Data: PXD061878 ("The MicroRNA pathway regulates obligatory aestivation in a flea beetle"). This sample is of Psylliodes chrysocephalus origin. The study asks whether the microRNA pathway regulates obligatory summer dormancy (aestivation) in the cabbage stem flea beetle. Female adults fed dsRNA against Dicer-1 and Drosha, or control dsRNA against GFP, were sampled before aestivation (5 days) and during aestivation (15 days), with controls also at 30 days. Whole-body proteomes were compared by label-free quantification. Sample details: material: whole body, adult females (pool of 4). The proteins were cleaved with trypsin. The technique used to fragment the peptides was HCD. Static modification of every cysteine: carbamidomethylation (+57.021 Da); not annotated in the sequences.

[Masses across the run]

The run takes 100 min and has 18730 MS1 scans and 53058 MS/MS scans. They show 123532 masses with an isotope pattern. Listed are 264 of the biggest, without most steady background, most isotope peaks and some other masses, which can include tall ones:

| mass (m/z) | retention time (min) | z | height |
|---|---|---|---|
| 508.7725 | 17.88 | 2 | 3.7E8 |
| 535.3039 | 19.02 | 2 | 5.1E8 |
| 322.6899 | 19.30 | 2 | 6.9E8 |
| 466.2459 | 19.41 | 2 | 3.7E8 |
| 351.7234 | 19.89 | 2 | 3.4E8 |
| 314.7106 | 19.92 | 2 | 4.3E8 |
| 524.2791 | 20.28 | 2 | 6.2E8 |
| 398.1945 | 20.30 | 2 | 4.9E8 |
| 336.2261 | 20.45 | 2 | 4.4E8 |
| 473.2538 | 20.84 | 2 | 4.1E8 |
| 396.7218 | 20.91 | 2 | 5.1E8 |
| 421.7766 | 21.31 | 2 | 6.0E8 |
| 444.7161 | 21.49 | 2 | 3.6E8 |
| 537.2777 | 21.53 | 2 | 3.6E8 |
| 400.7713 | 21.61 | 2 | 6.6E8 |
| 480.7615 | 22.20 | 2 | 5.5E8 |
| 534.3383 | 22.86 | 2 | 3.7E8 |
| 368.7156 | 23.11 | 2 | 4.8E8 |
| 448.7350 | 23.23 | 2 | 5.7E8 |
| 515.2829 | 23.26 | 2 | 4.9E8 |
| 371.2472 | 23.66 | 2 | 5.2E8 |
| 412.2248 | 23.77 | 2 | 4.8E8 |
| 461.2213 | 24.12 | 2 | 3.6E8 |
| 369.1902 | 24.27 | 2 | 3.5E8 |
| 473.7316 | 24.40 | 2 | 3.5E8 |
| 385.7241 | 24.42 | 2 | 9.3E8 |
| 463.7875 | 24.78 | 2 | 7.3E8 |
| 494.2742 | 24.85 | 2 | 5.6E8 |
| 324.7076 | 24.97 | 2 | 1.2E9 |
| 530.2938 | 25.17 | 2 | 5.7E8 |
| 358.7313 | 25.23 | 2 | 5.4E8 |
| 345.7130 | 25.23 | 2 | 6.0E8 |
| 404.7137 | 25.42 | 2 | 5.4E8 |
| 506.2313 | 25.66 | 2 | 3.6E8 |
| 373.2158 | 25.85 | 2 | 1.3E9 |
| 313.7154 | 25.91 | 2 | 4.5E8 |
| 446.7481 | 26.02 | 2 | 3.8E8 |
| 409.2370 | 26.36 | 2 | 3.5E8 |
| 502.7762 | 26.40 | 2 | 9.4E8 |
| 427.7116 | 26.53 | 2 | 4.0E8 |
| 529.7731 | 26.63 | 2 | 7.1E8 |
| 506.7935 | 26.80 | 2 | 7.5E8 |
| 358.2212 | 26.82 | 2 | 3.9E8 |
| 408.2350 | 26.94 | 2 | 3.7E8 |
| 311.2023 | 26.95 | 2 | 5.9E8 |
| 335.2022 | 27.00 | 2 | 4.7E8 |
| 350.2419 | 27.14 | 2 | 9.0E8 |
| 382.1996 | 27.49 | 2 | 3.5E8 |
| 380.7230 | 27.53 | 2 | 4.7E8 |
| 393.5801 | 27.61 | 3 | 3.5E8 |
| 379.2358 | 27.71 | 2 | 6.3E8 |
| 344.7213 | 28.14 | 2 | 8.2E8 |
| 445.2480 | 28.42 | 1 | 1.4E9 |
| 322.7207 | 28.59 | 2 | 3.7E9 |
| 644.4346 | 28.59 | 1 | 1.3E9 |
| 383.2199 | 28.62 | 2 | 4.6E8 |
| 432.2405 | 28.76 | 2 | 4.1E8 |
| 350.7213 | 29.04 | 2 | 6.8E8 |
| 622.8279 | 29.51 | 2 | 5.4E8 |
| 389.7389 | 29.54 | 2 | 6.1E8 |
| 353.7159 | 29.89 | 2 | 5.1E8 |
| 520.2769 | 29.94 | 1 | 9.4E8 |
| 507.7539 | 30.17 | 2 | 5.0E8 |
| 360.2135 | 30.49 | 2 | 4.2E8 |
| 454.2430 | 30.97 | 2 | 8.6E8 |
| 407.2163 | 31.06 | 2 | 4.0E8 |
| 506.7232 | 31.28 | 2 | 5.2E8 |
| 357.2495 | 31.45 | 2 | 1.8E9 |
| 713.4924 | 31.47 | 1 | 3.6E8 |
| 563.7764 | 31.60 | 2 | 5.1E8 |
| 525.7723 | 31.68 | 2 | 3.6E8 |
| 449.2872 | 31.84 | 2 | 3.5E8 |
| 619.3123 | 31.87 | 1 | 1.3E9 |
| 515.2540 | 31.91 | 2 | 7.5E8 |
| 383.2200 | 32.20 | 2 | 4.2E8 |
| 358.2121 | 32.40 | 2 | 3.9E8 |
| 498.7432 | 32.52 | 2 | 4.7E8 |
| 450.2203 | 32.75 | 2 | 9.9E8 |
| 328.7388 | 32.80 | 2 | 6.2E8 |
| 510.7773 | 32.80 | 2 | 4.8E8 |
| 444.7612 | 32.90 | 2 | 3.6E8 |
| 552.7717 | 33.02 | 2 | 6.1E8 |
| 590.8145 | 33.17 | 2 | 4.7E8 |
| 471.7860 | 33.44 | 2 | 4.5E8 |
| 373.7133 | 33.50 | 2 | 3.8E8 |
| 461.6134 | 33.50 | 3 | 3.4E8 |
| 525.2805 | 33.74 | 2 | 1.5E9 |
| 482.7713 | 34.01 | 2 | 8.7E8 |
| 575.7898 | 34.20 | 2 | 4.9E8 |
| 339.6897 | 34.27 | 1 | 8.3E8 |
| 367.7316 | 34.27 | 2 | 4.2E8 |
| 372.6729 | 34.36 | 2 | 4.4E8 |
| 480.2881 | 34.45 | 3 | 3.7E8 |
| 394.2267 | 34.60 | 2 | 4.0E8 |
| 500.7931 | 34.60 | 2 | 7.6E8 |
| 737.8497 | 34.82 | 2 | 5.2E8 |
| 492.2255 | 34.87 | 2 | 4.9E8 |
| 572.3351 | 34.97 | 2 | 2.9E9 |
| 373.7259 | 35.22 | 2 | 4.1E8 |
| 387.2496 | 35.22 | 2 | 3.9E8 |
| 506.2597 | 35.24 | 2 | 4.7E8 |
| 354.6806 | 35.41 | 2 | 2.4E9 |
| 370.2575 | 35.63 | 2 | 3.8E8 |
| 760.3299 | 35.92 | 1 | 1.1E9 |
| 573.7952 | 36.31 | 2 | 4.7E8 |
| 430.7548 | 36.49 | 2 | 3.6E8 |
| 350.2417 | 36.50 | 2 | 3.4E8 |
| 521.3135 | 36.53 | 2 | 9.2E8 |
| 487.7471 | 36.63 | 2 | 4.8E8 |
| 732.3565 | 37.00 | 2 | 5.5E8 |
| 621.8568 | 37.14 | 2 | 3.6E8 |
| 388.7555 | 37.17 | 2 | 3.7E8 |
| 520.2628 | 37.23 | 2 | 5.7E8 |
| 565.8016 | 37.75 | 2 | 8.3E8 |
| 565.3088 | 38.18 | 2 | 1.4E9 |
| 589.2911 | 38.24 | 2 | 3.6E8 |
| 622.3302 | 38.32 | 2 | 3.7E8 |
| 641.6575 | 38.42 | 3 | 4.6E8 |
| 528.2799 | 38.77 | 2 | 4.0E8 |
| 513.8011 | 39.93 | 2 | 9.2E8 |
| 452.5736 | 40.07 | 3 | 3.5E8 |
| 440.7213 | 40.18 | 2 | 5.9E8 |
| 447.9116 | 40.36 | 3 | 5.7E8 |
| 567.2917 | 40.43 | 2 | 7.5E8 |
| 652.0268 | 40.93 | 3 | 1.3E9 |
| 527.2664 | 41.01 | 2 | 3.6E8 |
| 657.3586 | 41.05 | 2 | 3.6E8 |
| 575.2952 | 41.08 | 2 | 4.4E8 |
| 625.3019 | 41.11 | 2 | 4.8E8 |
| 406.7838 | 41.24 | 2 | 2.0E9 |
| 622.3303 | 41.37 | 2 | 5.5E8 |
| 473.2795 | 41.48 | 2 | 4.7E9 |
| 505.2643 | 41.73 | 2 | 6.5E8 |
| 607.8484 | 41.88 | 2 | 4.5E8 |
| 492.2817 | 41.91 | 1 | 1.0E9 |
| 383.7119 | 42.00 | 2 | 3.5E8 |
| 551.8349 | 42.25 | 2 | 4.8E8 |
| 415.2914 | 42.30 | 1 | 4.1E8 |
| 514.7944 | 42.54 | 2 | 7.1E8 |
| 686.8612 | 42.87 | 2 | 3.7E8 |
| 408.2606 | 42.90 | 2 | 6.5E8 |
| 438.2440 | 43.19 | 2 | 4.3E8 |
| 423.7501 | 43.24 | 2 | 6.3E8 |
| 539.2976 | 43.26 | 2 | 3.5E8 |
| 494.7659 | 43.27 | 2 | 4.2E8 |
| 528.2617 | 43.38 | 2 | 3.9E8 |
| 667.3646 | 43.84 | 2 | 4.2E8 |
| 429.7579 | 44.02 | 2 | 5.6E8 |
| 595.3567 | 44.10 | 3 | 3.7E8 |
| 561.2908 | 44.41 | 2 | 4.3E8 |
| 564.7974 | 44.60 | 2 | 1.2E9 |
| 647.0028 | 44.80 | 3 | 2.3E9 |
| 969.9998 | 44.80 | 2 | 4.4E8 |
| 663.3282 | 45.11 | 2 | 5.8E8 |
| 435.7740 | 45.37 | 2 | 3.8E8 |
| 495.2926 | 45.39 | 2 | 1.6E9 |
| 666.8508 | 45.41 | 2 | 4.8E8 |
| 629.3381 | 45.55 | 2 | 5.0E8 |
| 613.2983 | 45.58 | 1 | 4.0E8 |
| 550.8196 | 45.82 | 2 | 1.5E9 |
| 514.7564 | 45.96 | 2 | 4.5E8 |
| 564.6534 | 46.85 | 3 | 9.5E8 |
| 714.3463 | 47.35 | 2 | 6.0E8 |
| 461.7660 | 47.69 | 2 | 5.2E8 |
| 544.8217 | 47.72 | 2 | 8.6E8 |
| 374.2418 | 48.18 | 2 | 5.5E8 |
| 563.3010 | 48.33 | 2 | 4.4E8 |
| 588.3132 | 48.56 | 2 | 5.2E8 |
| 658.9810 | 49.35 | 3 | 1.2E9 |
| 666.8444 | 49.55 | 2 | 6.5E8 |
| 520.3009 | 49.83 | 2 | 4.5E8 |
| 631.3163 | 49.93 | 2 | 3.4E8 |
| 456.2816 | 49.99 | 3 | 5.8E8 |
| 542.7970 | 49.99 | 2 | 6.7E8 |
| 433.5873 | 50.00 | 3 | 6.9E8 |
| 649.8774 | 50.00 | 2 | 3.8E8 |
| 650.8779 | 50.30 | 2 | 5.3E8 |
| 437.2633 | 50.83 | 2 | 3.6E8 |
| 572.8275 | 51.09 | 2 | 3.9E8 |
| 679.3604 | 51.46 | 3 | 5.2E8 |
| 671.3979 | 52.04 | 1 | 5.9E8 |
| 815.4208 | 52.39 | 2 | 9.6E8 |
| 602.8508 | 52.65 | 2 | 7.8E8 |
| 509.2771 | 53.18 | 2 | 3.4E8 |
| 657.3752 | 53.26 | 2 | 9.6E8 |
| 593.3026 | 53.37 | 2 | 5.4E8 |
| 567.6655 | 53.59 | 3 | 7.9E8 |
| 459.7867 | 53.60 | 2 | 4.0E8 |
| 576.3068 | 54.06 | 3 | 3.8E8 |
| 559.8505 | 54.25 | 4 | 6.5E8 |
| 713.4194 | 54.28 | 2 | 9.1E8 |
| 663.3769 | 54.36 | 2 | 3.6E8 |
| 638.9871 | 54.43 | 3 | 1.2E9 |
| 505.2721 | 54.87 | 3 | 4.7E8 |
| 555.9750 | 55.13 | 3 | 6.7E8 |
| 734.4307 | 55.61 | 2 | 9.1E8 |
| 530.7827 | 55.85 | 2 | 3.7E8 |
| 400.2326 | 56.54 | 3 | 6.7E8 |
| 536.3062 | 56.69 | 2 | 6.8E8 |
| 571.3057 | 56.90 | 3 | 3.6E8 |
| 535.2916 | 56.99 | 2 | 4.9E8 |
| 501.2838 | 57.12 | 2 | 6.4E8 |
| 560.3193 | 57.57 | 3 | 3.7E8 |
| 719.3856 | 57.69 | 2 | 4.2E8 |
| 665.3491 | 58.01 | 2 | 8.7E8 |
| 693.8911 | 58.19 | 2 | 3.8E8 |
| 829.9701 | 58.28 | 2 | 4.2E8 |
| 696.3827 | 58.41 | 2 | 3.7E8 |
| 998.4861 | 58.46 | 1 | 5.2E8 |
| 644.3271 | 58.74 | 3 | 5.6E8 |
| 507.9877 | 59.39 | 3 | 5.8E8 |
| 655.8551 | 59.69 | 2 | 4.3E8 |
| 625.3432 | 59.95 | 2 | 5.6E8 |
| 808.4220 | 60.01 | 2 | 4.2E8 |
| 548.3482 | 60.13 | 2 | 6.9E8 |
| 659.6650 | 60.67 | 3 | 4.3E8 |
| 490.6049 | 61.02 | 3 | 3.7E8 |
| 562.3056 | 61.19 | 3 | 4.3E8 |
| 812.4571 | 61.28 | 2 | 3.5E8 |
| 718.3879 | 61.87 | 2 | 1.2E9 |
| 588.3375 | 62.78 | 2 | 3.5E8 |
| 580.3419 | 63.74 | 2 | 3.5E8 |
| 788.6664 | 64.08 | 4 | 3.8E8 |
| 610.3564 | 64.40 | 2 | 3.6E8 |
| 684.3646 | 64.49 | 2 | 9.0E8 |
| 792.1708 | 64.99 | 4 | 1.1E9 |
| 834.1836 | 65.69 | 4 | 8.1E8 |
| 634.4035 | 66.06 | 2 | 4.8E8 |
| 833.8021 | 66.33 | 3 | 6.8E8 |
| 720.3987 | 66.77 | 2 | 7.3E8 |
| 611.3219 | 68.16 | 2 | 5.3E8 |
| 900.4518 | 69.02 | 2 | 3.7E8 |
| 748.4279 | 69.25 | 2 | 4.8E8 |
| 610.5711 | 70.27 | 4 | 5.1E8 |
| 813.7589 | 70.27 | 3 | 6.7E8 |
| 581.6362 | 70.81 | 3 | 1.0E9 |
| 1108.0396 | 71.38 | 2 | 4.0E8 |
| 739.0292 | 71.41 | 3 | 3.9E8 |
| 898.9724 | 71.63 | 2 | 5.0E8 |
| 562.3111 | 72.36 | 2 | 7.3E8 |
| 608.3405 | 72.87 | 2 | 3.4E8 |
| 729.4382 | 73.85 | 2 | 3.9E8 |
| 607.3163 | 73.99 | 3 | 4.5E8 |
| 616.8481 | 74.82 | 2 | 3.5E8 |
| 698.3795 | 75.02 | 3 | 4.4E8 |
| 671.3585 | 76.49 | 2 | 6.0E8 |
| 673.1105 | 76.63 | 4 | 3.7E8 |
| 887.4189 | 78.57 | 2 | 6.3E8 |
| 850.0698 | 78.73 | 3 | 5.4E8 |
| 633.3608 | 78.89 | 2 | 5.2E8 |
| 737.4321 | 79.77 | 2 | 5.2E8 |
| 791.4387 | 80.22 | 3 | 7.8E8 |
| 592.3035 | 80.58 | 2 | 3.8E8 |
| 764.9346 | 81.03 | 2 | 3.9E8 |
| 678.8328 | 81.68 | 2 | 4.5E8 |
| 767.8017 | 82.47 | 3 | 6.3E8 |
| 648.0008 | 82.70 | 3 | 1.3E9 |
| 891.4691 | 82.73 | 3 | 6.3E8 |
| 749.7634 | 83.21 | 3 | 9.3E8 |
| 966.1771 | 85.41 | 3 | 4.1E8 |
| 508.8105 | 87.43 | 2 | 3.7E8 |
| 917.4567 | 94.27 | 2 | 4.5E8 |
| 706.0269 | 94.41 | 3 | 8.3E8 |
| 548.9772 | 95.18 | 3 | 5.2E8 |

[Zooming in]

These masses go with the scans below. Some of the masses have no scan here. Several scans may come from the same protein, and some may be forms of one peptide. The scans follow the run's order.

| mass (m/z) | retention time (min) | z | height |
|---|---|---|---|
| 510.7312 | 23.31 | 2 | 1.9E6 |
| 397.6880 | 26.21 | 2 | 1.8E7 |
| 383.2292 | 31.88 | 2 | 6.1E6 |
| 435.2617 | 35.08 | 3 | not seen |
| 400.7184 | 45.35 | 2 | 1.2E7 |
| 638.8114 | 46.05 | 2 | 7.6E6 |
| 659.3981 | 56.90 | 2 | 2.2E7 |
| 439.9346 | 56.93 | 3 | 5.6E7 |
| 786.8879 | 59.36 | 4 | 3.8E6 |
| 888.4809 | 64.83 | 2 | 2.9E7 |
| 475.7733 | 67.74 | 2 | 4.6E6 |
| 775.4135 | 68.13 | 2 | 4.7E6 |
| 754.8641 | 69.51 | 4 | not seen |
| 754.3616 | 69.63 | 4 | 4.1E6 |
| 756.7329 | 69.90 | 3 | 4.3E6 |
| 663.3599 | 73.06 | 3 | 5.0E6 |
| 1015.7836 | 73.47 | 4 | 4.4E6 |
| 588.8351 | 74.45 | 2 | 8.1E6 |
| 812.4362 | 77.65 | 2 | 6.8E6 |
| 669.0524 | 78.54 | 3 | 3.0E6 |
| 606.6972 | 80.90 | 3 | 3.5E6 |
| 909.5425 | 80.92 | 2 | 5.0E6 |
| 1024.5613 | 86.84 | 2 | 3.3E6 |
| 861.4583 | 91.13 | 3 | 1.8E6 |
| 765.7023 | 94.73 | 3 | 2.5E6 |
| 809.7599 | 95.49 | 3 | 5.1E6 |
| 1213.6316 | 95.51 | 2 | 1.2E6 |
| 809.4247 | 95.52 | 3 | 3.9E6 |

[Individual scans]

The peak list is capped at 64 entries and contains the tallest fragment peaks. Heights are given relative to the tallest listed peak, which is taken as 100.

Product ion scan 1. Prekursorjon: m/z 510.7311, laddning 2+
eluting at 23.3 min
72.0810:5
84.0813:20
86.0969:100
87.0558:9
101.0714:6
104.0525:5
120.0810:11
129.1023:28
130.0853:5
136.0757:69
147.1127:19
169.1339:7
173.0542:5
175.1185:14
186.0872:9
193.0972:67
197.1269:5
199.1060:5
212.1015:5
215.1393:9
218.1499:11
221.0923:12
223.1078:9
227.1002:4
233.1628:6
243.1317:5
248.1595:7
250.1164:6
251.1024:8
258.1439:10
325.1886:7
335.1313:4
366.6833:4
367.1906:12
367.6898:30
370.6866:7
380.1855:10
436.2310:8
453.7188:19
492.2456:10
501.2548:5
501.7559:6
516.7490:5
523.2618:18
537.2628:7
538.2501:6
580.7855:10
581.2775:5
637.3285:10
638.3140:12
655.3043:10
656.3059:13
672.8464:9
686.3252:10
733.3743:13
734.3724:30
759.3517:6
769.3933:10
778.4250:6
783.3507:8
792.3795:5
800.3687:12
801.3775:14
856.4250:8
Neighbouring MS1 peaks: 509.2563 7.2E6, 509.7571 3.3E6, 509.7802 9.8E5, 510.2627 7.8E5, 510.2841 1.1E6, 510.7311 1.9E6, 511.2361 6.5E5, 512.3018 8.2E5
Potential peptides:
  GYNYSGGFR [85%]
Interpreted peaks:
175.1185  y1
436.2310  y4
523.2618  y5
686.3252  y6
800.3687  y7
221.0923  b2
335.1313  b3
193.0972  a2
87.0558  Imm-N
120.0810  Imm-F
136.0757  Imm-Y

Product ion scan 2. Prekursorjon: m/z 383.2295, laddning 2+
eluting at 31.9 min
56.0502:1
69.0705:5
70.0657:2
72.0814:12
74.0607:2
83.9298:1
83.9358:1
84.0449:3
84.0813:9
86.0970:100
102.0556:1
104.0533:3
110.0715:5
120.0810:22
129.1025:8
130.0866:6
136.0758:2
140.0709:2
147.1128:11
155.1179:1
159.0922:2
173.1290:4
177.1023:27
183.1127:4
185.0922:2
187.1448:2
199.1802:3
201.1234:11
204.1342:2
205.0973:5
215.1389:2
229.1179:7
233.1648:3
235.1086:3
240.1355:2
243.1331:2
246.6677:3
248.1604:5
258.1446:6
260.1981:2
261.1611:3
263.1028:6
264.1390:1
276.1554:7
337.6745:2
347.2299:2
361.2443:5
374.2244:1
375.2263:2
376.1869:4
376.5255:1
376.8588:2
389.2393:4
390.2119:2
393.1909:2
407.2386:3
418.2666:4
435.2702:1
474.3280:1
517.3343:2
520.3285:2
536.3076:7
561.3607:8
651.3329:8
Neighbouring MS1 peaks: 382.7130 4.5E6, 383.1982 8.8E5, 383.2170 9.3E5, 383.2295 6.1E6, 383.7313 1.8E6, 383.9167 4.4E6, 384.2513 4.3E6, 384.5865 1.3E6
Potential peptides:
  GFSILTK [80%]
Interpreted peaks:
147.1128  y1
248.1604  y2
361.2443  y3
474.3280  y4
561.3607  y5
205.0973  b2
129.1025  y1-H2O
130.0866  y1-NH3
177.1023  a2
374.2244  prec-H2O 2+
173.1290  SI-CO internal
183.1127  SI-H2O internal
187.1448  LT-CO internal
201.1234  SI internal
215.1389  LT internal
235.1086  FS internal
74.0607  Imm-T
84.0813  Imm-K-NH3
86.0970  Imm-L/I
120.0810  Imm-F
Probably co-isolated: VVHAILVASLK, 3+, precursor 383.92. Ions: y2 260.1981, y3 347.2299, b4 407.2386, y4 418.2666, y5 517.3343

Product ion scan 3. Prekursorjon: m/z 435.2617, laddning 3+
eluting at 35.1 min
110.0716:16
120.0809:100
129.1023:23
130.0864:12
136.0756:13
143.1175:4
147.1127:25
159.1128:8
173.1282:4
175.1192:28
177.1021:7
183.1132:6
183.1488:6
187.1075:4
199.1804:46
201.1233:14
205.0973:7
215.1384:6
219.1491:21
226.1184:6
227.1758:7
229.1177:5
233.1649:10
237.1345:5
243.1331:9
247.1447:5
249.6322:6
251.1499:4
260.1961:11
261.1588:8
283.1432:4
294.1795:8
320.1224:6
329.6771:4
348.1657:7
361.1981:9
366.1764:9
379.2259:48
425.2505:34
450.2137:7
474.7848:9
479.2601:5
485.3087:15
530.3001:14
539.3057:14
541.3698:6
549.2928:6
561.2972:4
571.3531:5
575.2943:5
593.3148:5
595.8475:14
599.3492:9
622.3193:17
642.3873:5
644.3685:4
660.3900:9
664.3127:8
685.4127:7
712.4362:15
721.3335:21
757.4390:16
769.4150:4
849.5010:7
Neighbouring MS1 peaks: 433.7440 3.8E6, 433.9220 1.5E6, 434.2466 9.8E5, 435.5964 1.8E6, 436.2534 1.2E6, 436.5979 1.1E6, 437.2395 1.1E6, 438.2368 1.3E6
Potential peptides:
  LIEVHLNPQLK [99%]
Interpreted peaks:
147.1127  y1
260.1961  y2
485.3087  y4
599.3492  y5
712.4362  y6
849.5010  y7
425.2505  y7 2+
474.7848  y8 2+
539.3057  y9 2+
595.8475  y10 2+
227.1758  b2
129.1023  y1-H2O
130.0864  y1-NH3
530.3001  y9-H2O 2+
199.1804  a2
348.1657  EVH-H2O internal
366.1764  EVH internal
479.2601  IEVH internal
110.0716  Imm-H

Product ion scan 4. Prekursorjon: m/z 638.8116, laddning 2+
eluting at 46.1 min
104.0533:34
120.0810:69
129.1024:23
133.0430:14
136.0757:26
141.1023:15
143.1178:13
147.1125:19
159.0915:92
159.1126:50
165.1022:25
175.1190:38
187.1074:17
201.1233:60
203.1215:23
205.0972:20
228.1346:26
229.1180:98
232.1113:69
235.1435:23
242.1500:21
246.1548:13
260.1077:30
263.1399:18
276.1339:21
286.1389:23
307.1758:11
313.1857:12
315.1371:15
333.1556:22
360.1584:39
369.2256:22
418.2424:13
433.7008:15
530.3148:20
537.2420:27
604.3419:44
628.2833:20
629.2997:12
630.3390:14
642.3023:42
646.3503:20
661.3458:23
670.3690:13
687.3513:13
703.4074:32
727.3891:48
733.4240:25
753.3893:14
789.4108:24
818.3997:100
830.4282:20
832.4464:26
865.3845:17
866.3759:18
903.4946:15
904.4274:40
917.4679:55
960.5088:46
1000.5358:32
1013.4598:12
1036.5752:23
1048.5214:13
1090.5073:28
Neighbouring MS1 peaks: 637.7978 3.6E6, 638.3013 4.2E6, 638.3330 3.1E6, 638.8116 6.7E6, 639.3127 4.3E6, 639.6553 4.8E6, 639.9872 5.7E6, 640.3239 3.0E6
Potential peptides:
  DLMVGDEASALR [80%]
Interpreted peaks:
175.1190  y1
646.3503  y6
818.3997  y8
917.4679  y9
229.1180  b2
360.1584  b3
201.1233  a2
104.0533  Imm-M
Probably co-isolated: QRPTFGMGDSLGGPFPPR, 3+, precursor 639.65. Ions: y3 369.2256, b5 630.3390, y6 670.3690, y7 727.3891

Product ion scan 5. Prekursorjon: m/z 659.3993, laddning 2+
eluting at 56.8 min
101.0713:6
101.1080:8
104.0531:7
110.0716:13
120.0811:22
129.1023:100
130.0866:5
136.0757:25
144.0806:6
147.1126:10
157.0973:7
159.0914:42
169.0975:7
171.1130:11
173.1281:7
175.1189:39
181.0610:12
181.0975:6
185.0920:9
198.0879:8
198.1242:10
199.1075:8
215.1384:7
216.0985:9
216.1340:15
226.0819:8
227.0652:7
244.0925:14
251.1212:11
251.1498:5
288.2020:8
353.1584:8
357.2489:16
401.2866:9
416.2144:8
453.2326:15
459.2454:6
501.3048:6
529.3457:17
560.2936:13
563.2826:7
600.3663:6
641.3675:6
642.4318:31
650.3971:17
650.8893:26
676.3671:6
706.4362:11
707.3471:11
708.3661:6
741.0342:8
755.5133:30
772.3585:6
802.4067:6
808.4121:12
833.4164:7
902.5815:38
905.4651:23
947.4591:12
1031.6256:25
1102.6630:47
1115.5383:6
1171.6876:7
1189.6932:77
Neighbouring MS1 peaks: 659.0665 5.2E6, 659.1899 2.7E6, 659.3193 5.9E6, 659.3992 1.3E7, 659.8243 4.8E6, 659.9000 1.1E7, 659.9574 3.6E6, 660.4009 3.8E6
Potential peptides:
  KSAEFLLQLLR [99%]
Interpreted peaks:
175.1189  y1
288.2020  y2
401.2866  y3
529.3457  y4
642.4318  y5
755.5133  y6
902.5815  y7
1031.6256  y8
1102.6630  y9
1189.6932  y10
216.1340  b2
416.2144  b4
563.2826  b5
676.3671  b6
1171.6876  y10-H2O
198.1242  b2-H2O
199.1075  b2-NH3
101.1080  a1
650.3971  prec-H2O 2+
650.8893  prec-NH3 2+
101.0713  Imm-Q
120.0811  Imm-F

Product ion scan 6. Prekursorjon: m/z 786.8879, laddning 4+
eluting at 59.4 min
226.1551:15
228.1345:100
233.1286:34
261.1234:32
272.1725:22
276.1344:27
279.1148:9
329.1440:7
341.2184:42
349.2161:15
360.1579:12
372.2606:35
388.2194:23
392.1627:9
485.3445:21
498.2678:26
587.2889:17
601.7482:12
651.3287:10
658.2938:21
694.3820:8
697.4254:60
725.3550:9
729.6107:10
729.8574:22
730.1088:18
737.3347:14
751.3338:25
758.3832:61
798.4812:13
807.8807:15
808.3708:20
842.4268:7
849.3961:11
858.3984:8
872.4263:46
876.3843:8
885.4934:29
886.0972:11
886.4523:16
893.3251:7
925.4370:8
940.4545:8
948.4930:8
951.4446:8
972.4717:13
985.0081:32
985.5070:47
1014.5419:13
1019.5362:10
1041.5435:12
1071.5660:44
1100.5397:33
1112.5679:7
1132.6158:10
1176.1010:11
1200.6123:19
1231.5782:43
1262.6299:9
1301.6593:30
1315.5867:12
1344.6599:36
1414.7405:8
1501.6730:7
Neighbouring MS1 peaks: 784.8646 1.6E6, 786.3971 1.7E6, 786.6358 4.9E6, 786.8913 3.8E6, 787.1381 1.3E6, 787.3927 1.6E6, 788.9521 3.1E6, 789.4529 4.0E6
Potential peptides:
  INPYMSSPCHIELWLTEGESTPDLPKK picked at isotope +2 [90%]
Interpreted peaks:
372.2606  y3
485.3445  y4
697.4254  y6
349.2161  y6 2+
1014.5419  y9
1071.5660  y10
1200.6123  y11
1301.6593  y12
651.3287  y12 2+
1414.7405  y13
1262.6299  y22 2+
972.4717  y25 3+
228.1345  b2
392.1627  PYM internal

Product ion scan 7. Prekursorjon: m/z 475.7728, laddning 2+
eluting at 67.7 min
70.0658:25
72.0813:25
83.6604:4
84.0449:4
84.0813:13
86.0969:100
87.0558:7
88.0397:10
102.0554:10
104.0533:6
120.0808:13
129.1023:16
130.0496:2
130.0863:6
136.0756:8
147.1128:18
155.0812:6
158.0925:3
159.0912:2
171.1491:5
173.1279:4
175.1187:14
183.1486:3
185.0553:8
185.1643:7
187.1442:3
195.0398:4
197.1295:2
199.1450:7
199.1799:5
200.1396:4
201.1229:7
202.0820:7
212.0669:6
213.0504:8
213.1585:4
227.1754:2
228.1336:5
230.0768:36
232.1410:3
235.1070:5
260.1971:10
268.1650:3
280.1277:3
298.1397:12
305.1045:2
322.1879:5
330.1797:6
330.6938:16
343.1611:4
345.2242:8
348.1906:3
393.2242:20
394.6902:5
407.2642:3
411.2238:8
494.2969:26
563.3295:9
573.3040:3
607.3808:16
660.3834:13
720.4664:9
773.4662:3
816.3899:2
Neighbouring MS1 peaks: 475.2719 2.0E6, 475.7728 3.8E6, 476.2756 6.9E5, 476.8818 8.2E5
Potential peptides:
  DNLLSFLK picked at isotope +1 [99%]
Interpreted peaks:
147.1128  y1
260.1971  y2
407.2642  y3
494.2969  y4
607.3808  y5
720.4664  y6
230.0768  b2
343.1611  b3
129.1023  y1-H2O
130.0863  y1-NH3
212.0669  b2-H2O
213.0504  b2-NH3
88.0397  a1
202.0820  a2
173.1279  LS-CO internal
199.1799  LL-CO internal
200.1396  NL-CO internal
201.1229  LS internal
227.1754  LL internal
228.1336  NL internal
235.1070  SF internal
330.1797  LSF-H2O internal
348.1906  LSF internal
84.0813  Imm-K-NH3
86.0969  Imm-L/I
87.0558  Imm-N
120.0808  Imm-F

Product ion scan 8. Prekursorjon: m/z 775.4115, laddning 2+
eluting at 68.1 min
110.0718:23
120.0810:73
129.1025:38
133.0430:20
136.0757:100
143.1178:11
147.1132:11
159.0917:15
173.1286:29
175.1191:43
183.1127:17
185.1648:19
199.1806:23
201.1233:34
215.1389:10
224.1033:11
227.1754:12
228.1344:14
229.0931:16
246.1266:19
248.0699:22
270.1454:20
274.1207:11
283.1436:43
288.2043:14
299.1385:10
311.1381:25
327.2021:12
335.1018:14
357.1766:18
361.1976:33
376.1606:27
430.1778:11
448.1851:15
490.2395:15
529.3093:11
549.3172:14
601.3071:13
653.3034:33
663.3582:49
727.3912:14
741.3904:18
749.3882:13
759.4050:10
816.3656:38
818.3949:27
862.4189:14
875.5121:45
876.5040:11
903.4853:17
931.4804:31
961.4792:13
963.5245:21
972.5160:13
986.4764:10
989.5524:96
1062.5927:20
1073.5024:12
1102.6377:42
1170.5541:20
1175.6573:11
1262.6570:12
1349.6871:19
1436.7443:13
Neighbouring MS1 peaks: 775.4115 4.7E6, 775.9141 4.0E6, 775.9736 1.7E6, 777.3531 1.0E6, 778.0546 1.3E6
Potential peptides:
  ISSCLNVLNNFLR [99%]
Interpreted peaks:
175.1191  y1
288.2043  y2
549.3172  y4
663.3582  y5
875.5121  y7
989.5524  y8
1102.6377  y9
1262.6570  y10
1349.6871  y11
1436.7443  y12
201.1233  b2
448.1851  b4
759.4050  y6-NH3
972.5160  y8-NH3
183.1127  b2-H2O
270.1454  b3-H2O
430.1778  b4-H2O
173.1286  a2
327.2021  LNV internal
335.1018  SSC internal
376.1606  NNF internal
120.0810  Imm-F
133.0430  Imm-C(cam)

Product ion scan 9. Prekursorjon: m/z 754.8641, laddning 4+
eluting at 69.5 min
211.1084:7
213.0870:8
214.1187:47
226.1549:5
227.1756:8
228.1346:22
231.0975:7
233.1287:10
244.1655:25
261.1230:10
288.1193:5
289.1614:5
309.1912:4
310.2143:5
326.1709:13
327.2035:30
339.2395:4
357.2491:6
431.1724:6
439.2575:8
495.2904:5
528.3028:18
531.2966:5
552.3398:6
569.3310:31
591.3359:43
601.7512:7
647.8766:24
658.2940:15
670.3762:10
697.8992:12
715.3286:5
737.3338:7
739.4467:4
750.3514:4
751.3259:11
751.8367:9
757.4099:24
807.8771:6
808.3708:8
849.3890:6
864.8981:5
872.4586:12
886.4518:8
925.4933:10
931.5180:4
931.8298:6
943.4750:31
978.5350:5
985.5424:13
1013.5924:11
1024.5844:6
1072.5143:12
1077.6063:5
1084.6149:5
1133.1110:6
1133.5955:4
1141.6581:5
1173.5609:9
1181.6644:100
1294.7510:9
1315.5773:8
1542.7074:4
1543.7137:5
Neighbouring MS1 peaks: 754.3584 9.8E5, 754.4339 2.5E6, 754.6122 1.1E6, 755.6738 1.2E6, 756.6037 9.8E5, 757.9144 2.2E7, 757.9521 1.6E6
Potential peptides:
  INPYMSSPCHIELWLTEGESTPDLPK picked at isotope +2 [99%]
Interpreted peaks:
244.1655  y2
357.2491  y3
569.3310  y5
670.3762  y6
757.4099  y7
886.4518  y8
943.4750  y9
1072.5143  y10
1173.5609  y11
228.1346  b2
1542.7074  b13
864.8981  b14 2+
226.1549  y2-H2O
339.2395  y3-H2O
211.1084  b2-NH3
288.1193  TEG internal
326.1709  PDL internal
1543.7137  b13 iso1

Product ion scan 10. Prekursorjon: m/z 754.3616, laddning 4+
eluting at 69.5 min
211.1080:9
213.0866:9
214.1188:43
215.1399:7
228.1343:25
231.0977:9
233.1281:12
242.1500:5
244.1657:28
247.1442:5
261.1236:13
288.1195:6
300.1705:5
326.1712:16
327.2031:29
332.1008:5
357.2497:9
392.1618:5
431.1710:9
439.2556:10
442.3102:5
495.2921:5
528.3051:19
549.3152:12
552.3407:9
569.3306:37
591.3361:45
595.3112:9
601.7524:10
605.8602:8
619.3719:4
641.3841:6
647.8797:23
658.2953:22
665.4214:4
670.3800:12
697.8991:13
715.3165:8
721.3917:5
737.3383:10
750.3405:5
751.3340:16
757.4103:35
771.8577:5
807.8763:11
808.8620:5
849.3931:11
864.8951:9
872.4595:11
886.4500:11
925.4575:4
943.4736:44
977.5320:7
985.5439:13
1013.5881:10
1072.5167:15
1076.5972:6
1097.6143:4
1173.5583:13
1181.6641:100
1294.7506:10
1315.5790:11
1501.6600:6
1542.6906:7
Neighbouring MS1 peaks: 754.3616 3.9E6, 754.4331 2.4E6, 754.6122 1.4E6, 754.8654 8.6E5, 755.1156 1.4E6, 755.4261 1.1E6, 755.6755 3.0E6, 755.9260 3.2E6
Potential peptides:
  INPYMSSPCHIELWLTEGESTPDLPK [99%]
Interpreted peaks:
244.1657  y2
357.2497  y3
569.3306  y5
670.3800  y6
757.4103  y7
886.4500  y8
943.4736  y9
1072.5167  y10
1173.5583  y11
228.1343  b2
715.3165  b12 2+
771.8577  b13 2+
864.8951  b14 2+
925.4575  y9-H2O
211.1080  b2-NH3
288.1195  TEG internal
326.1712  PDL internal
392.1618  PYM internal

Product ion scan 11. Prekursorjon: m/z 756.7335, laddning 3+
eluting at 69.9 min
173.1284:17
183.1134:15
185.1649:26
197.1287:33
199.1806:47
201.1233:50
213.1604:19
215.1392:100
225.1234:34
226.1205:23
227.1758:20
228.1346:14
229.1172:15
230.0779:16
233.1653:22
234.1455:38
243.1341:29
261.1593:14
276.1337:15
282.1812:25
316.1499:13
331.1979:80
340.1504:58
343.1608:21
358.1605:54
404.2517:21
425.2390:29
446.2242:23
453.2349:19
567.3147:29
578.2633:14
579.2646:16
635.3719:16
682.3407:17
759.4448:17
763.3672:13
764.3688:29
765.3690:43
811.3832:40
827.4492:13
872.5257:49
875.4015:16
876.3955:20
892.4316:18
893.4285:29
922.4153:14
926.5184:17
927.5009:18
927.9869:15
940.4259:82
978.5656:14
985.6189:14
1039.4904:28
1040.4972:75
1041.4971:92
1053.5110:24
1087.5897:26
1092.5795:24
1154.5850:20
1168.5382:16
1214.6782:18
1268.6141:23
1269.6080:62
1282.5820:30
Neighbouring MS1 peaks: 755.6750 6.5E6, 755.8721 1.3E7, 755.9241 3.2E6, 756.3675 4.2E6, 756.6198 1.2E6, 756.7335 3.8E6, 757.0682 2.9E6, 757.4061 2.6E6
Potential peptides:
  LFKPSVSLINDIEEDYGLSK picked at isotope +1 [99%]
Interpreted peaks:
234.1455  y2
404.2517  y4
567.3147  y5
682.3407  y6
811.3832  y7
940.4259  y8
1053.5110  y9
1168.5382  y10
1282.5820  y11
261.1593  b2
759.4448  b7
872.5257  b8
985.6189  b9
1214.6782  b11
922.4153  y8-H2O
233.1653  a2
340.1504  DIE-H2O internal
343.1608  IND internal
358.1605  DIE internal

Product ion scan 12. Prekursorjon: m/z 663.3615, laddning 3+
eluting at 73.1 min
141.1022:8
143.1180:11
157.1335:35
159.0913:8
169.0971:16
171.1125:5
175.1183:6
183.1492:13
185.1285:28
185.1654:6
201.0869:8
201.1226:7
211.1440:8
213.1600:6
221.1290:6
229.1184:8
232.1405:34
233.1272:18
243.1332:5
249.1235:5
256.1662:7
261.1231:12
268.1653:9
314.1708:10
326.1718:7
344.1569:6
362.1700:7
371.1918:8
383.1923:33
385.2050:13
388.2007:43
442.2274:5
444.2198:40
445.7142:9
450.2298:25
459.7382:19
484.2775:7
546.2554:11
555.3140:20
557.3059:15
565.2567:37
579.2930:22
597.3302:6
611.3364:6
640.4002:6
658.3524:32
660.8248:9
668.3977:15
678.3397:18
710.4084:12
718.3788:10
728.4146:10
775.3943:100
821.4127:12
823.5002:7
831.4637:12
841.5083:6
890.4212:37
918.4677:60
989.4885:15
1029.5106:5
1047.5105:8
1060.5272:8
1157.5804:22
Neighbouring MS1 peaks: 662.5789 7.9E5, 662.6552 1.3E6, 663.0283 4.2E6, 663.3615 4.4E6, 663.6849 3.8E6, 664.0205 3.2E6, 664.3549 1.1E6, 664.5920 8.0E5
Potential peptides:
  LALETTVLVEPYTLPDGR picked at isotope +1 [99%]
Interpreted peaks:
175.1183  y1
232.1405  y2
444.2198  y4
557.3059  y5
658.3524  y6
821.4127  y7
918.4677  y8
459.7382  y8 2+
1047.5105  y9
185.1285  b2
728.4146  b7
841.5083  b8
611.3364  b6-H2O
710.4084  b7-H2O
823.5002  b8-H2O
157.1335  a2
314.1708  ALE internal
326.1718  VEP internal
362.1700  PYT internal
383.1923  LPDG internal

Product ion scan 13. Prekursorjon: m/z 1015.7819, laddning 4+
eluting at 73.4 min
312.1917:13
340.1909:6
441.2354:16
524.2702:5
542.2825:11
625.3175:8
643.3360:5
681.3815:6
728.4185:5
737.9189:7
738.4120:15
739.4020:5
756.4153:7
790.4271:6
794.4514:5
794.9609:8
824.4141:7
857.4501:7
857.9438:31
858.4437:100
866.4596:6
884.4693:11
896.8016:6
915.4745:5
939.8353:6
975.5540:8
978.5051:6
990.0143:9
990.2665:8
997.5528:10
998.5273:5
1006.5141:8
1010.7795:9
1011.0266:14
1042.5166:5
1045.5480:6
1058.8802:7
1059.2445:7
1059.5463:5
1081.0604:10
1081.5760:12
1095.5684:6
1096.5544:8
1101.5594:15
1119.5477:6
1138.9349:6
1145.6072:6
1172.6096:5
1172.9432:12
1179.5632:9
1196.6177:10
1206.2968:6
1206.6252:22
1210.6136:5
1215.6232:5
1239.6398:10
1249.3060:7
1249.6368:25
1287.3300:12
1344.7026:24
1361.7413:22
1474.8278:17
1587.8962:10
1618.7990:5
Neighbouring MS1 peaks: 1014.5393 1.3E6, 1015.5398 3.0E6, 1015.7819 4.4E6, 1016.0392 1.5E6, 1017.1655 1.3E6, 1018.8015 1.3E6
Potential peptides:
  TPIETTIQIEDKPLSTEADCNIIIGSELFSRPEVLK picked at isotope +3 [90%]
Interpreted peaks:
975.5540  y8
1361.7413  y12
681.3815  y12 2+
1474.8278  y13
737.9189  y13 2+
1587.8962  y14
794.4514  y14 2+
1045.5480  y18 2+
1081.0604  y19 2+
1145.6072  y20 2+
1239.6398  y22 2+
1344.7026  y24 2+
896.8016  y24 3+
1138.9349  y30 3+
1172.6096  y31 3+
1206.2968  y32 3+
1249.3060  y33 3+
312.1917  b3
441.2354  b4
542.2825  b5
643.3360  b6
756.4153  b7
884.4693  b8
997.5528  b9
790.4271  b14 2+
524.2702  b5-H2O
625.3175  b6-H2O
738.4120  b7-H2O
866.4596  b8-H2O
728.4185  a7
1010.7795  prec-NH3 4+
1011.0266  prec-NH3 4+ iso1
1172.9432  y31 3+ iso1
1206.6252  y32 3+ iso1
1249.6368  y33 3+ iso1

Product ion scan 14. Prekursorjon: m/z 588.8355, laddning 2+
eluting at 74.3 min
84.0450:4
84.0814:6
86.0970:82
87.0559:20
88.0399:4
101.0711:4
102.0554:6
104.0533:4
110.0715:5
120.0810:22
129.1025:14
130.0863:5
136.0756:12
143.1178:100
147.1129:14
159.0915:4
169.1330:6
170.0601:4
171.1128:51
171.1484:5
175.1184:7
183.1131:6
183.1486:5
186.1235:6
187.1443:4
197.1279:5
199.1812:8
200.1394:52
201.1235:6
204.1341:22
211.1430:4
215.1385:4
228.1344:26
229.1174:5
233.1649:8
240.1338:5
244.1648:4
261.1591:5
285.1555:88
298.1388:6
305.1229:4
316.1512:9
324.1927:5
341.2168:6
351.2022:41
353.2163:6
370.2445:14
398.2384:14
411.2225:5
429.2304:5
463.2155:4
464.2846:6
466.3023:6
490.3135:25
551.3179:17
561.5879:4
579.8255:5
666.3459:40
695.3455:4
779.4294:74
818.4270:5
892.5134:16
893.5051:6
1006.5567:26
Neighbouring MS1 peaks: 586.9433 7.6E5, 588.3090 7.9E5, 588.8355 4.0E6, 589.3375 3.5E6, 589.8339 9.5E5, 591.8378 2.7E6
Potential peptides:
  GINIIDSIFGK [99%]
Interpreted peaks:
147.1129  y1
204.1341  y2
351.2022  y3
464.2846  y4
551.3179  y5
666.3459  y6
779.4294  y7
892.5134  y8
1006.5567  y9
171.1128  b2
285.1555  b3
398.2384  b4
129.1025  y1-H2O
130.0863  y1-NH3
186.1235  y2-H2O
143.1178  a2
370.2445  a4
579.8255  prec-H2O 2+
183.1131  SI-H2O internal
200.1394  IN-CO internal
201.1235  SI internal
228.1344  IN internal
229.1174  ID internal
233.1649  IF-CO internal
261.1591  IF internal
298.1388  IDS-H2O internal
316.1512  IDS internal
341.2168  INI internal
463.2155  DSIF internal
84.0814  Imm-K-NH3
86.0970  Imm-L/I
87.0559  Imm-N
88.0399  Imm-D
120.0810  Imm-F

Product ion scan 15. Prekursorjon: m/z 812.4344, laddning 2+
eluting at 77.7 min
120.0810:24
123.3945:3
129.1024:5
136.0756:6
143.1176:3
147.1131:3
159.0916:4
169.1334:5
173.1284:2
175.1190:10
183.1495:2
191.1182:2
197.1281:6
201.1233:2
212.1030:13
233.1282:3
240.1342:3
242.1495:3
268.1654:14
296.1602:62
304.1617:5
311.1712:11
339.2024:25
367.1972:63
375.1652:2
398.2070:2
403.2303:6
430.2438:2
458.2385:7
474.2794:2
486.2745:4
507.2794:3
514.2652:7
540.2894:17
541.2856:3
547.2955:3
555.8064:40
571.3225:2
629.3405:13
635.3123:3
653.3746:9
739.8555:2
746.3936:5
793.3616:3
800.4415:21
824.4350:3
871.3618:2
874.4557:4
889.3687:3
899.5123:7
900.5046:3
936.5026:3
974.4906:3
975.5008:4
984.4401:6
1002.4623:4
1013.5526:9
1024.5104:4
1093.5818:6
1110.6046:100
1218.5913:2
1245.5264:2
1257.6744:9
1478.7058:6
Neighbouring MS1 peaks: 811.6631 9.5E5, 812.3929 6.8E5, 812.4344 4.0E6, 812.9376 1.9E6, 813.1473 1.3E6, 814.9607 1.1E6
Potential peptides:
  [Gln->pyro-Glu]-QLAAFPNVFIHVER [99%]
Interpreted peaks:
175.1190  y1
304.1617  y2
403.2303  y3
540.2894  y4
653.3746  y5
800.4415  y6
899.5123  y7
1013.5526  y8
507.2794  y8 2+
1110.6046  y9
555.8064  y9 2+
1257.6744  y10
629.3405  y10 2+
296.1602  b3
367.1972  b4
514.2652  b5
824.4350  b8
1093.5818  y9-NH3
547.2955  y9-NH3 2+
197.1281  a2
268.1654  a3
339.2024  a4
486.2745  a5
212.1030  PN internal
311.1712  PNV internal
458.2385  FPNV internal
571.3225  PNVFI internal
120.0810  Imm-F

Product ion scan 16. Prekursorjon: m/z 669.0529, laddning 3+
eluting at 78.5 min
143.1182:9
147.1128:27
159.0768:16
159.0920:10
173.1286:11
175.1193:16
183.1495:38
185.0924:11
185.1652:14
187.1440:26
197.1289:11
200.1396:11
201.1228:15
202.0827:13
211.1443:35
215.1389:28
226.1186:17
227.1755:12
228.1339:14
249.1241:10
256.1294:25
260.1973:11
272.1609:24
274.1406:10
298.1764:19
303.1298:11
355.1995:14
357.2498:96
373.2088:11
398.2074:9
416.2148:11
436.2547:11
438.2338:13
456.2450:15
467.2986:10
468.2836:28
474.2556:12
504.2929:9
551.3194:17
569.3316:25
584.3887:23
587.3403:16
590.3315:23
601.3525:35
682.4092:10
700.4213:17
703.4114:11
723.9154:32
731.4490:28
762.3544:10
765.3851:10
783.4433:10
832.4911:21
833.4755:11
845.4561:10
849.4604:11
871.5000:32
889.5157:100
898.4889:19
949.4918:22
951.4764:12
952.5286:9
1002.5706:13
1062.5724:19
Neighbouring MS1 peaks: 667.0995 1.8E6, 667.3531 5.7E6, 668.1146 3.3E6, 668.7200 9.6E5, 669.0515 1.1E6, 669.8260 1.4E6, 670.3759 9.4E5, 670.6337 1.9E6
Potential peptides:
  TGITTILTSNIGTFVQPLK picked at isotope +1 [99%]
Interpreted peaks:
147.1128  y1
260.1973  y2
357.2498  y3
731.4490  y6
832.4911  y7
889.5157  y8
159.0768  b2
272.1609  b3
373.2088  b4
474.2556  b5
587.3403  b6
700.4213  b7
467.2986  y4-H2O
468.2836  y4-NH3
871.5000  y8-H2O
436.2547  y8-H2O 2+
355.1995  b4-H2O
456.2450  b5-H2O
569.3316  b6-H2O
682.4092  b7-H2O
1002.5706  prec 2+
183.1495  PL-CO internal
187.1440  IT-CO internal
197.1289  IT-H2O internal
200.1396  NI-CO internal
202.0827  SN internal
211.1443  PL internal
215.1389  IT internal
226.1186  QP internal
227.1755  IL internal
228.1339  NI internal
249.1241  TF internal
303.1298  TSN internal
416.2148  LTSN internal

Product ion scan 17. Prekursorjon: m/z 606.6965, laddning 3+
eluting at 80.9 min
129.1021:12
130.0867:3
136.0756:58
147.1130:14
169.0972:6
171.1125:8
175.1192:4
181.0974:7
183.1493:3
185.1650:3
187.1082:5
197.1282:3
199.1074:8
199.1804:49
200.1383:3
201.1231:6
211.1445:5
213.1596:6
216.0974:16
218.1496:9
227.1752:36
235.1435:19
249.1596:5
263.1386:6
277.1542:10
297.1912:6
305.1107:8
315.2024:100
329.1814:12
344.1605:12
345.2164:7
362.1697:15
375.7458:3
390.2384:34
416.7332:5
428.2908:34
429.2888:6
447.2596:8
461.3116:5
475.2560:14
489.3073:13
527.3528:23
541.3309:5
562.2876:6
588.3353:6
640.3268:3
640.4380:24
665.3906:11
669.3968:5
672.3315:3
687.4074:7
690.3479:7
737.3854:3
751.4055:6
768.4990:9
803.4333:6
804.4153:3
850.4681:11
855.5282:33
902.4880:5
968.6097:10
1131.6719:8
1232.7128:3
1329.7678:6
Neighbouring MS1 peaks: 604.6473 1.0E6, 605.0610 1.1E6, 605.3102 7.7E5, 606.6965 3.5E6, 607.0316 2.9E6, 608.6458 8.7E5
Potential peptides:
  LLYVPTYISQLVLPAK [99%]
Interpreted peaks:
147.1130  y1
218.1496  y2
315.2024  y3
428.2908  y4
527.3528  y5
640.4380  y6
768.4990  y7
855.5282  y8
968.6097  y9
1131.6719  y10
1232.7128  y11
1329.7678  y12
665.3906  y12 2+
227.1752  b2
390.2384  b3
489.3073  b4
687.4074  b6
850.4681  b7
129.1021  y1-H2O
130.0867  y1-NH3
200.1383  y2-H2O
201.1231  y2-NH3
297.1912  y3-H2O
669.3968  b6-H2O
199.1804  a2
461.3116  a4
169.0972  PA internal
171.1125  PT-CO internal
181.0974  PT-H2O internal
183.1493  LP-CO internal
185.1650  LV-CO internal
197.1282  VP internal
199.1074  PT internal
211.1445  LP internal
213.1596  LV internal
216.0974  SQ internal
235.1435  YV-CO internal
249.1596  LY-CO internal
263.1386  YV internal
277.1542  LY internal
329.1814  ISQ internal
344.1605  PTY-H2O internal
362.1697  PTY internal
475.2560  PTYI internal
562.2876  PTYIS internal
690.3479  PTYISQ internal
136.0756  Imm-Y

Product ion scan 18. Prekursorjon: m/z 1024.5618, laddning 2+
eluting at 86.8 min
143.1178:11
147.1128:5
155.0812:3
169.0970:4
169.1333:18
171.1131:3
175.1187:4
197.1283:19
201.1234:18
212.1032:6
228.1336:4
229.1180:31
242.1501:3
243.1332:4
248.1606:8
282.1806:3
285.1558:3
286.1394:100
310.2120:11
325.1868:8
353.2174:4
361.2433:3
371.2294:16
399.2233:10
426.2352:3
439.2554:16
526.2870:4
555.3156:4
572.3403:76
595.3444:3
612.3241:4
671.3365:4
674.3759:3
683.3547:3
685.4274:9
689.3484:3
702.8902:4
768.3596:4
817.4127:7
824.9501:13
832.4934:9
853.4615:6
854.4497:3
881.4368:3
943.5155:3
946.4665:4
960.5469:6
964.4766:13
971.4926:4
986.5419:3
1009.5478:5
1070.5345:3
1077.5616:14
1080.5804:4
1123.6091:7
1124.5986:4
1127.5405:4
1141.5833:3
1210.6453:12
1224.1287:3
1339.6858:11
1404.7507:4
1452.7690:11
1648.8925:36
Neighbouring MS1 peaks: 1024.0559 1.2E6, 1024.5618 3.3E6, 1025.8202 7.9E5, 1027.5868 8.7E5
Potential peptides:
  DLGIPVLESYQFIPNITK picked at isotope +1 [99%]
Interpreted peaks:
147.1128  y1
248.1606  y2
361.2433  y3
572.3403  y5
685.4274  y6
832.4934  y7
960.5469  y8
1123.6091  y9
1210.6453  y10
1339.6858  y11
1452.7690  y12
1648.8925  y14
824.9501  y14 2+
229.1180  b2
286.1394  b3
399.2233  b4
595.3444  b6
555.3156  y5-NH3
943.5155  y8-NH3
201.1234  a2
371.2294  a4
143.1178  LG-CO internal
169.1333  PV-CO internal
171.1131  LG internal
197.1283  PV internal
212.1032  PN internal
228.1336  NI internal
243.1332  LE internal
310.2120  IPV internal
325.1868  IPN internal
426.2352  PNIT internal
439.2554  PVLE internal
526.2870  PVLES internal
689.3484  PVLESY internal

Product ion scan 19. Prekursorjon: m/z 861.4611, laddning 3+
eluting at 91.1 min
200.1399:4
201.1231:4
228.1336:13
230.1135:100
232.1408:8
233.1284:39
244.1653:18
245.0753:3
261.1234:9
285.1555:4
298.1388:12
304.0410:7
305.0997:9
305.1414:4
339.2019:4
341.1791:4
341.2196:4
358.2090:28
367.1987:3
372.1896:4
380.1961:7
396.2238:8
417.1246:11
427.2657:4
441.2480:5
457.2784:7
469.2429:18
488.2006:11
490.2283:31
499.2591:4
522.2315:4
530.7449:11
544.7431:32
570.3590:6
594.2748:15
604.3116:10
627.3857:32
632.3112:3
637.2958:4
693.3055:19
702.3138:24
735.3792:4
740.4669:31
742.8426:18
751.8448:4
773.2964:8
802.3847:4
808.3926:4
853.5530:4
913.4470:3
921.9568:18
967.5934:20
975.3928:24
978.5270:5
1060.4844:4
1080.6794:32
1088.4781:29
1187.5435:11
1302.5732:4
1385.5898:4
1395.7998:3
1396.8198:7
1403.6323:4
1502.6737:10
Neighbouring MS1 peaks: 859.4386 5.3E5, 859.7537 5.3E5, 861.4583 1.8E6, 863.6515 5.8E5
Potential peptides:
  RGGLDSCDNIVDTVINILGLVNPK [99%]
Interpreted peaks:
244.1653  y2
358.2090  y3
457.2784  y4
570.3590  y5
627.3857  y6
740.4669  y7
853.5530  y8
967.5934  y9
1080.6794  y10
1395.7998  y13
499.2591  b5
975.3928  b9
488.2006  b9 2+
1088.4781  b10
544.7431  b10 2+
1187.5435  b11
594.2748  b11 2+
1302.5732  b12
1403.6323  b13
702.3138  b13 2+
1502.6737  b14
751.8448  b14 2+
808.3926  b15 2+
921.9568  b17 2+
341.1791  y3-NH3
1385.5898  b13-H2O
693.3055  b13-H2O 2+
742.8426  b14-H2O 2+
913.4470  b17-NH3 2+
1060.4844  a10
200.1399  NI-CO internal
201.1231  TV internal
228.1336  NI internal
341.2196  INI internal

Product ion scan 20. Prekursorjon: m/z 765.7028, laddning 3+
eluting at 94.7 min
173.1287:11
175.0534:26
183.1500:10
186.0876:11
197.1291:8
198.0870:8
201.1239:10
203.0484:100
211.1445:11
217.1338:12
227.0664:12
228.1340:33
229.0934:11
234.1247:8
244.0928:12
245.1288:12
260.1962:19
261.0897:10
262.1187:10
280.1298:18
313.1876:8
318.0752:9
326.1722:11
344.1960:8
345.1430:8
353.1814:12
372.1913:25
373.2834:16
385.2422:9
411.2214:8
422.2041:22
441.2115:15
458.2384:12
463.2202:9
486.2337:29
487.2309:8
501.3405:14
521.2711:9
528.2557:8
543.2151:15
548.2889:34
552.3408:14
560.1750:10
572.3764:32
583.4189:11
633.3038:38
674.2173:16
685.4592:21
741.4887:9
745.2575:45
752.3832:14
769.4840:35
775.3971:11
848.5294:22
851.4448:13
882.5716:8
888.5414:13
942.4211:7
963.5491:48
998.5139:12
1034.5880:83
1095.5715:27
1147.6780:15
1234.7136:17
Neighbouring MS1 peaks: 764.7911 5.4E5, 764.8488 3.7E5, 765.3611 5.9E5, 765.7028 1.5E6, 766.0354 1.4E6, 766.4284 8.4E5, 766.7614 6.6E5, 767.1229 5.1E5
Potential peptides:
  [Acetyl]-CDQNNASTQSIADYLAQLLK [99%]
Interpreted peaks:
260.1962  y2
373.2834  y3
501.3405  y4
572.3764  y5
685.4592  y6
848.5294  y7
963.5491  y8
1034.5880  y9
1147.6780  y10
1234.7136  y11
203.0484  b1
318.0752  b2
560.1750  b4
674.2173  b5
745.2575  b6
175.0534  a1
173.1287  SI-CO internal
186.0876  NA internal
201.1239  SI internal
229.0934  NN internal
244.0928  DQ internal
313.1876  LAQ internal
463.2202  IADY internal

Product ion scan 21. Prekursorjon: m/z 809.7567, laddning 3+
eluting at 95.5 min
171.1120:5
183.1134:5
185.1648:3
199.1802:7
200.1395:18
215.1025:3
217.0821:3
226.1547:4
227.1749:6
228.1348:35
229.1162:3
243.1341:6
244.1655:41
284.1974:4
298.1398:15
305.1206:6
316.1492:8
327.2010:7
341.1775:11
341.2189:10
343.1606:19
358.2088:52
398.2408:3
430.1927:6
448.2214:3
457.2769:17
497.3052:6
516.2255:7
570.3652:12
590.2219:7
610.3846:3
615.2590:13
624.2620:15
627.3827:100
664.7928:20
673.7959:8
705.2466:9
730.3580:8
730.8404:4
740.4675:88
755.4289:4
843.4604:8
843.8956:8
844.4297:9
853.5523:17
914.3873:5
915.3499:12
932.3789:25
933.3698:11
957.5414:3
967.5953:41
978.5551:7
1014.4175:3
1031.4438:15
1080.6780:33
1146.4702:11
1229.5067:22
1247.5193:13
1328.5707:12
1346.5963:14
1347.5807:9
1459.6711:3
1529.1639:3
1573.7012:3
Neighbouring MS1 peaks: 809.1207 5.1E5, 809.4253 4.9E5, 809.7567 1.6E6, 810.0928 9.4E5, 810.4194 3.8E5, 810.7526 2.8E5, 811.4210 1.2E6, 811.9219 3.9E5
Potential peptides:
  GGLDSCDNIVDTVINILGLVNPK picked at isotope +1 [99%]
Interpreted peaks:
244.1655  y2
358.2088  y3
457.2769  y4
570.3652  y5
627.3827  y6
740.4675  y7
853.5523  y8
967.5953  y9
1080.6780  y10
228.1348  b3
343.1606  b4
430.1927  b5
590.2219  b6
705.2466  b7
932.3789  b9
1031.4438  b10
1146.4702  b11
1247.5193  b12
1346.5963  b13
1459.6711  b14
1573.7012  b15
226.1547  y2-H2O
341.1775  y3-NH3
915.3499  b9-NH3
1014.4175  b10-NH3
1229.5067  b12-H2O
1328.5707  b13-H2O
200.1395  a3
171.1120  GL internal
199.1802  IL-CO internal
215.1025  VD internal
217.0821  DT internal
227.1749  IL internal
229.1162  LD internal
284.1974  ILG internal
298.1398  LDS-H2O internal
316.1492  LDS internal
327.2010  NIV internal
341.2189  INI internal
398.2408  NILG internal

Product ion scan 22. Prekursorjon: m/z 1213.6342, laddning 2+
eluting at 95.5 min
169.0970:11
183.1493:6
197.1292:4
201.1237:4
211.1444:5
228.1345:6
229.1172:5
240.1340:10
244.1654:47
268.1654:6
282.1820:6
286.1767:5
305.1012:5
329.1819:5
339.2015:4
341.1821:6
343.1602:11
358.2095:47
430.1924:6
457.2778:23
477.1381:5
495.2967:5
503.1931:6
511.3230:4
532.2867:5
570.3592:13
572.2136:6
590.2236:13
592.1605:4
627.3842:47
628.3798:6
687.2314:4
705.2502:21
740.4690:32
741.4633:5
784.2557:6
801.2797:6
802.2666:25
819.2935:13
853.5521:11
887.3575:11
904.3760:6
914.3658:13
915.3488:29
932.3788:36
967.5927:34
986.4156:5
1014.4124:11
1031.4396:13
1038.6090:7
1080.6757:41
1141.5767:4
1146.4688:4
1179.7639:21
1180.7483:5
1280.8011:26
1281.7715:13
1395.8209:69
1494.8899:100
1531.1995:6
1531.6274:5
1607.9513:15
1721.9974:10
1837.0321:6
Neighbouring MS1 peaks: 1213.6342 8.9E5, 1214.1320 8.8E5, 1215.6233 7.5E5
Against scan 19, this peptide measures about 156.11 Da lighter. Recurring here: scan 19's y4, y5, y6, y7, y8, y9, y10 and y13. Moved by the same mass: that scan's b5 to 343.1602 (b4 here), b9 to 819.2935 (b8 here), b10 to 932.3788 (b9 here), b11 to 1031.4396 (b10 here), b12 to 1146.4688 (b11 here).
Potential peptides:
  GGLDSCDNIVDTVINILGLVNPK [99%]
Interpreted peaks:
244.1654  y2
358.2095  y3
457.2778  y4
570.3592  y5
627.3842  y6
740.4690  y7
853.5521  y8
967.5927  y9
1080.6757  y10
1179.7639  y11
1280.8011  y12
1395.8209  y13
1494.8899  y14
1607.9513  y15
1721.9974  y16
1837.0321  y17
228.1345  b3
343.1602  b4
430.1924  b5
590.2236  b6
705.2502  b7
819.2935  b8
932.3788  b9
1031.4396  b10
1146.4688  b11
341.1821  y3-NH3
572.2136  b6-H2O
687.2314  b7-H2O
801.2797  b8-H2O
802.2666  b8-NH3
914.3658  b9-H2O
915.3488  b9-NH3
1014.4124  b10-NH3
904.3760  a9
201.1237  TV internal
229.1172  LD internal
477.1381  SCDN internal
503.1931  CDNI internal

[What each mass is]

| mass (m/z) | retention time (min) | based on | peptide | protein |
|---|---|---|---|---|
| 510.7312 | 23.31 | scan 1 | GYNYSGGFR | Uncharacterized protein (A0A9P0G6K5) |
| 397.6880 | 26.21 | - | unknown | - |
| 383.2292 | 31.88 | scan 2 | GFSILTK (uncertain) | Uncharacterized protein (A0A9P0G6K5), if the peptide is right |
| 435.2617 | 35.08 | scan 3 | LIEVHLNPQLK | Uncharacterized protein (A0A9P0G6K5) |
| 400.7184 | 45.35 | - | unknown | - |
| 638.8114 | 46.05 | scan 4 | DLMVGDEASALR (uncertain) | Actin-related protein 2 (A0A9P0CP64), if the peptide is right |
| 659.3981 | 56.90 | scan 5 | KSAEFLLQLLR | Large ribosomal subunit protein uL22 (A0A9P0G846) |
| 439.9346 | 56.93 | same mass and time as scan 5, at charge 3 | KSAEFLLQLLR | Large ribosomal subunit protein uL22 (A0A9P0G846) |
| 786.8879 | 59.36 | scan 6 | INPYMSSPCHIELWLTEGESTPDLPKK picked at isotope +2 | Large ribosomal subunit protein uL22 (A0A9P0G846) |
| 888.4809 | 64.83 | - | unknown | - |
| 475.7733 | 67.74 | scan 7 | DNLLSFLK picked at isotope +1 | Uncharacterized protein (A0A9P0G6K5) |
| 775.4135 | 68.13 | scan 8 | ISSCLNVLNNFLR | Uncharacterized protein (A0A9P0G6K5) |
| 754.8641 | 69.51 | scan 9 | INPYMSSPCHIELWLTEGESTPDLPK picked at isotope +2 | Large ribosomal subunit protein uL22 (A0A9P0G846) |
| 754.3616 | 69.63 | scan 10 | INPYMSSPCHIELWLTEGESTPDLPK | Large ribosomal subunit protein uL22 (A0A9P0G846) |
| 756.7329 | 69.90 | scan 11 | LFKPSVSLINDIEEDYGLSK picked at isotope +1 | Uncharacterized protein (A0A9P0G6K5) |
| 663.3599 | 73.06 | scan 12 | LALETTVLVEPYTLPDGR picked at isotope +1 | Actin-related protein 2 (A0A9P0CP64) |
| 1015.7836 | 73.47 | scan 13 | TPIETTIQIEDKPLSTEADCNIIIGSELFSRPEVLK picked at isotope +3 | Uncharacterized protein (A0A9P0G6K5) |
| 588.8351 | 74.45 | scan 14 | GINIIDSIFGK | Uncharacterized protein (A0A9P0G6K5) |
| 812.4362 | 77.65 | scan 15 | [Gln->pyro-Glu]-QLAAFPNVFIHVER | K Homology domain-containing protein (A0A9P0GEJ7) |
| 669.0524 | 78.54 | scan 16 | TGITTILTSNIGTFVQPLK picked at isotope +1 | Uncharacterized protein (A0A9P0G6K5) |
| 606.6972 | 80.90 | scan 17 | LLYVPTYISQLVLPAK | Uncharacterized protein (A0A9P0G6K5) |
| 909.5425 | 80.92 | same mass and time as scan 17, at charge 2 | LLYVPTYISQLVLPAK | Uncharacterized protein (A0A9P0G6K5) |
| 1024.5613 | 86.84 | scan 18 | DLGIPVLESYQFIPNITK picked at isotope +1 | Uncharacterized protein (A0A9P0G6K5) |
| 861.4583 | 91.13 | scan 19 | RGGLDSCDNIVDTVINILGLVNPK | Uncharacterized protein (A0A9P0G6K5) |
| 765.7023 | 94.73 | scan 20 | [Acetyl]-CDQNNASTQSIADYLAQLLK | K Homology domain-containing protein (A0A9P0GEJ7) |
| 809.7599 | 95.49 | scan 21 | GGLDSCDNIVDTVINILGLVNPK picked at isotope +1 | Uncharacterized protein (A0A9P0G6K5) |
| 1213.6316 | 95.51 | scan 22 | GGLDSCDNIVDTVINILGLVNPK | Uncharacterized protein (A0A9P0G6K5) |
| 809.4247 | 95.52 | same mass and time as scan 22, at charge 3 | GGLDSCDNIVDTVINILGLVNPK | Uncharacterized protein (A0A9P0G6K5) |

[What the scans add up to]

- Scans 1, 3, 7, 8, 11, 13, 14, 16, 17, 18, 19, 21 and 22: 12 peptides of Uncharacterized protein (PSYICH_LOCUS366, A0A9P0G6K5). These scans cover residues 566-576, 763-770, 965-973, 1012-1027, 1077-1094, 1157-1192, 1638-1656, 1915-1927, 1943-1966, 2047-2057 and 2260-2279 of its 2318 residues. Scan 2 may belong here too.
- Scans 5, 6, 9 and 10: 3 peptides of Large ribosomal subunit protein uL22 (PSYICH_LOCUS4508, A0A9P0G846). These scans cover residues 86-96 and 136-162 of its 184 residues.
- Scans 15 and 20: 2 peptides of K Homology domain-containing protein (PSYICH_LOCUS8417, A0A9P0GEJ7). These scans cover residues 2-21 and 25-38 of its 343 residues.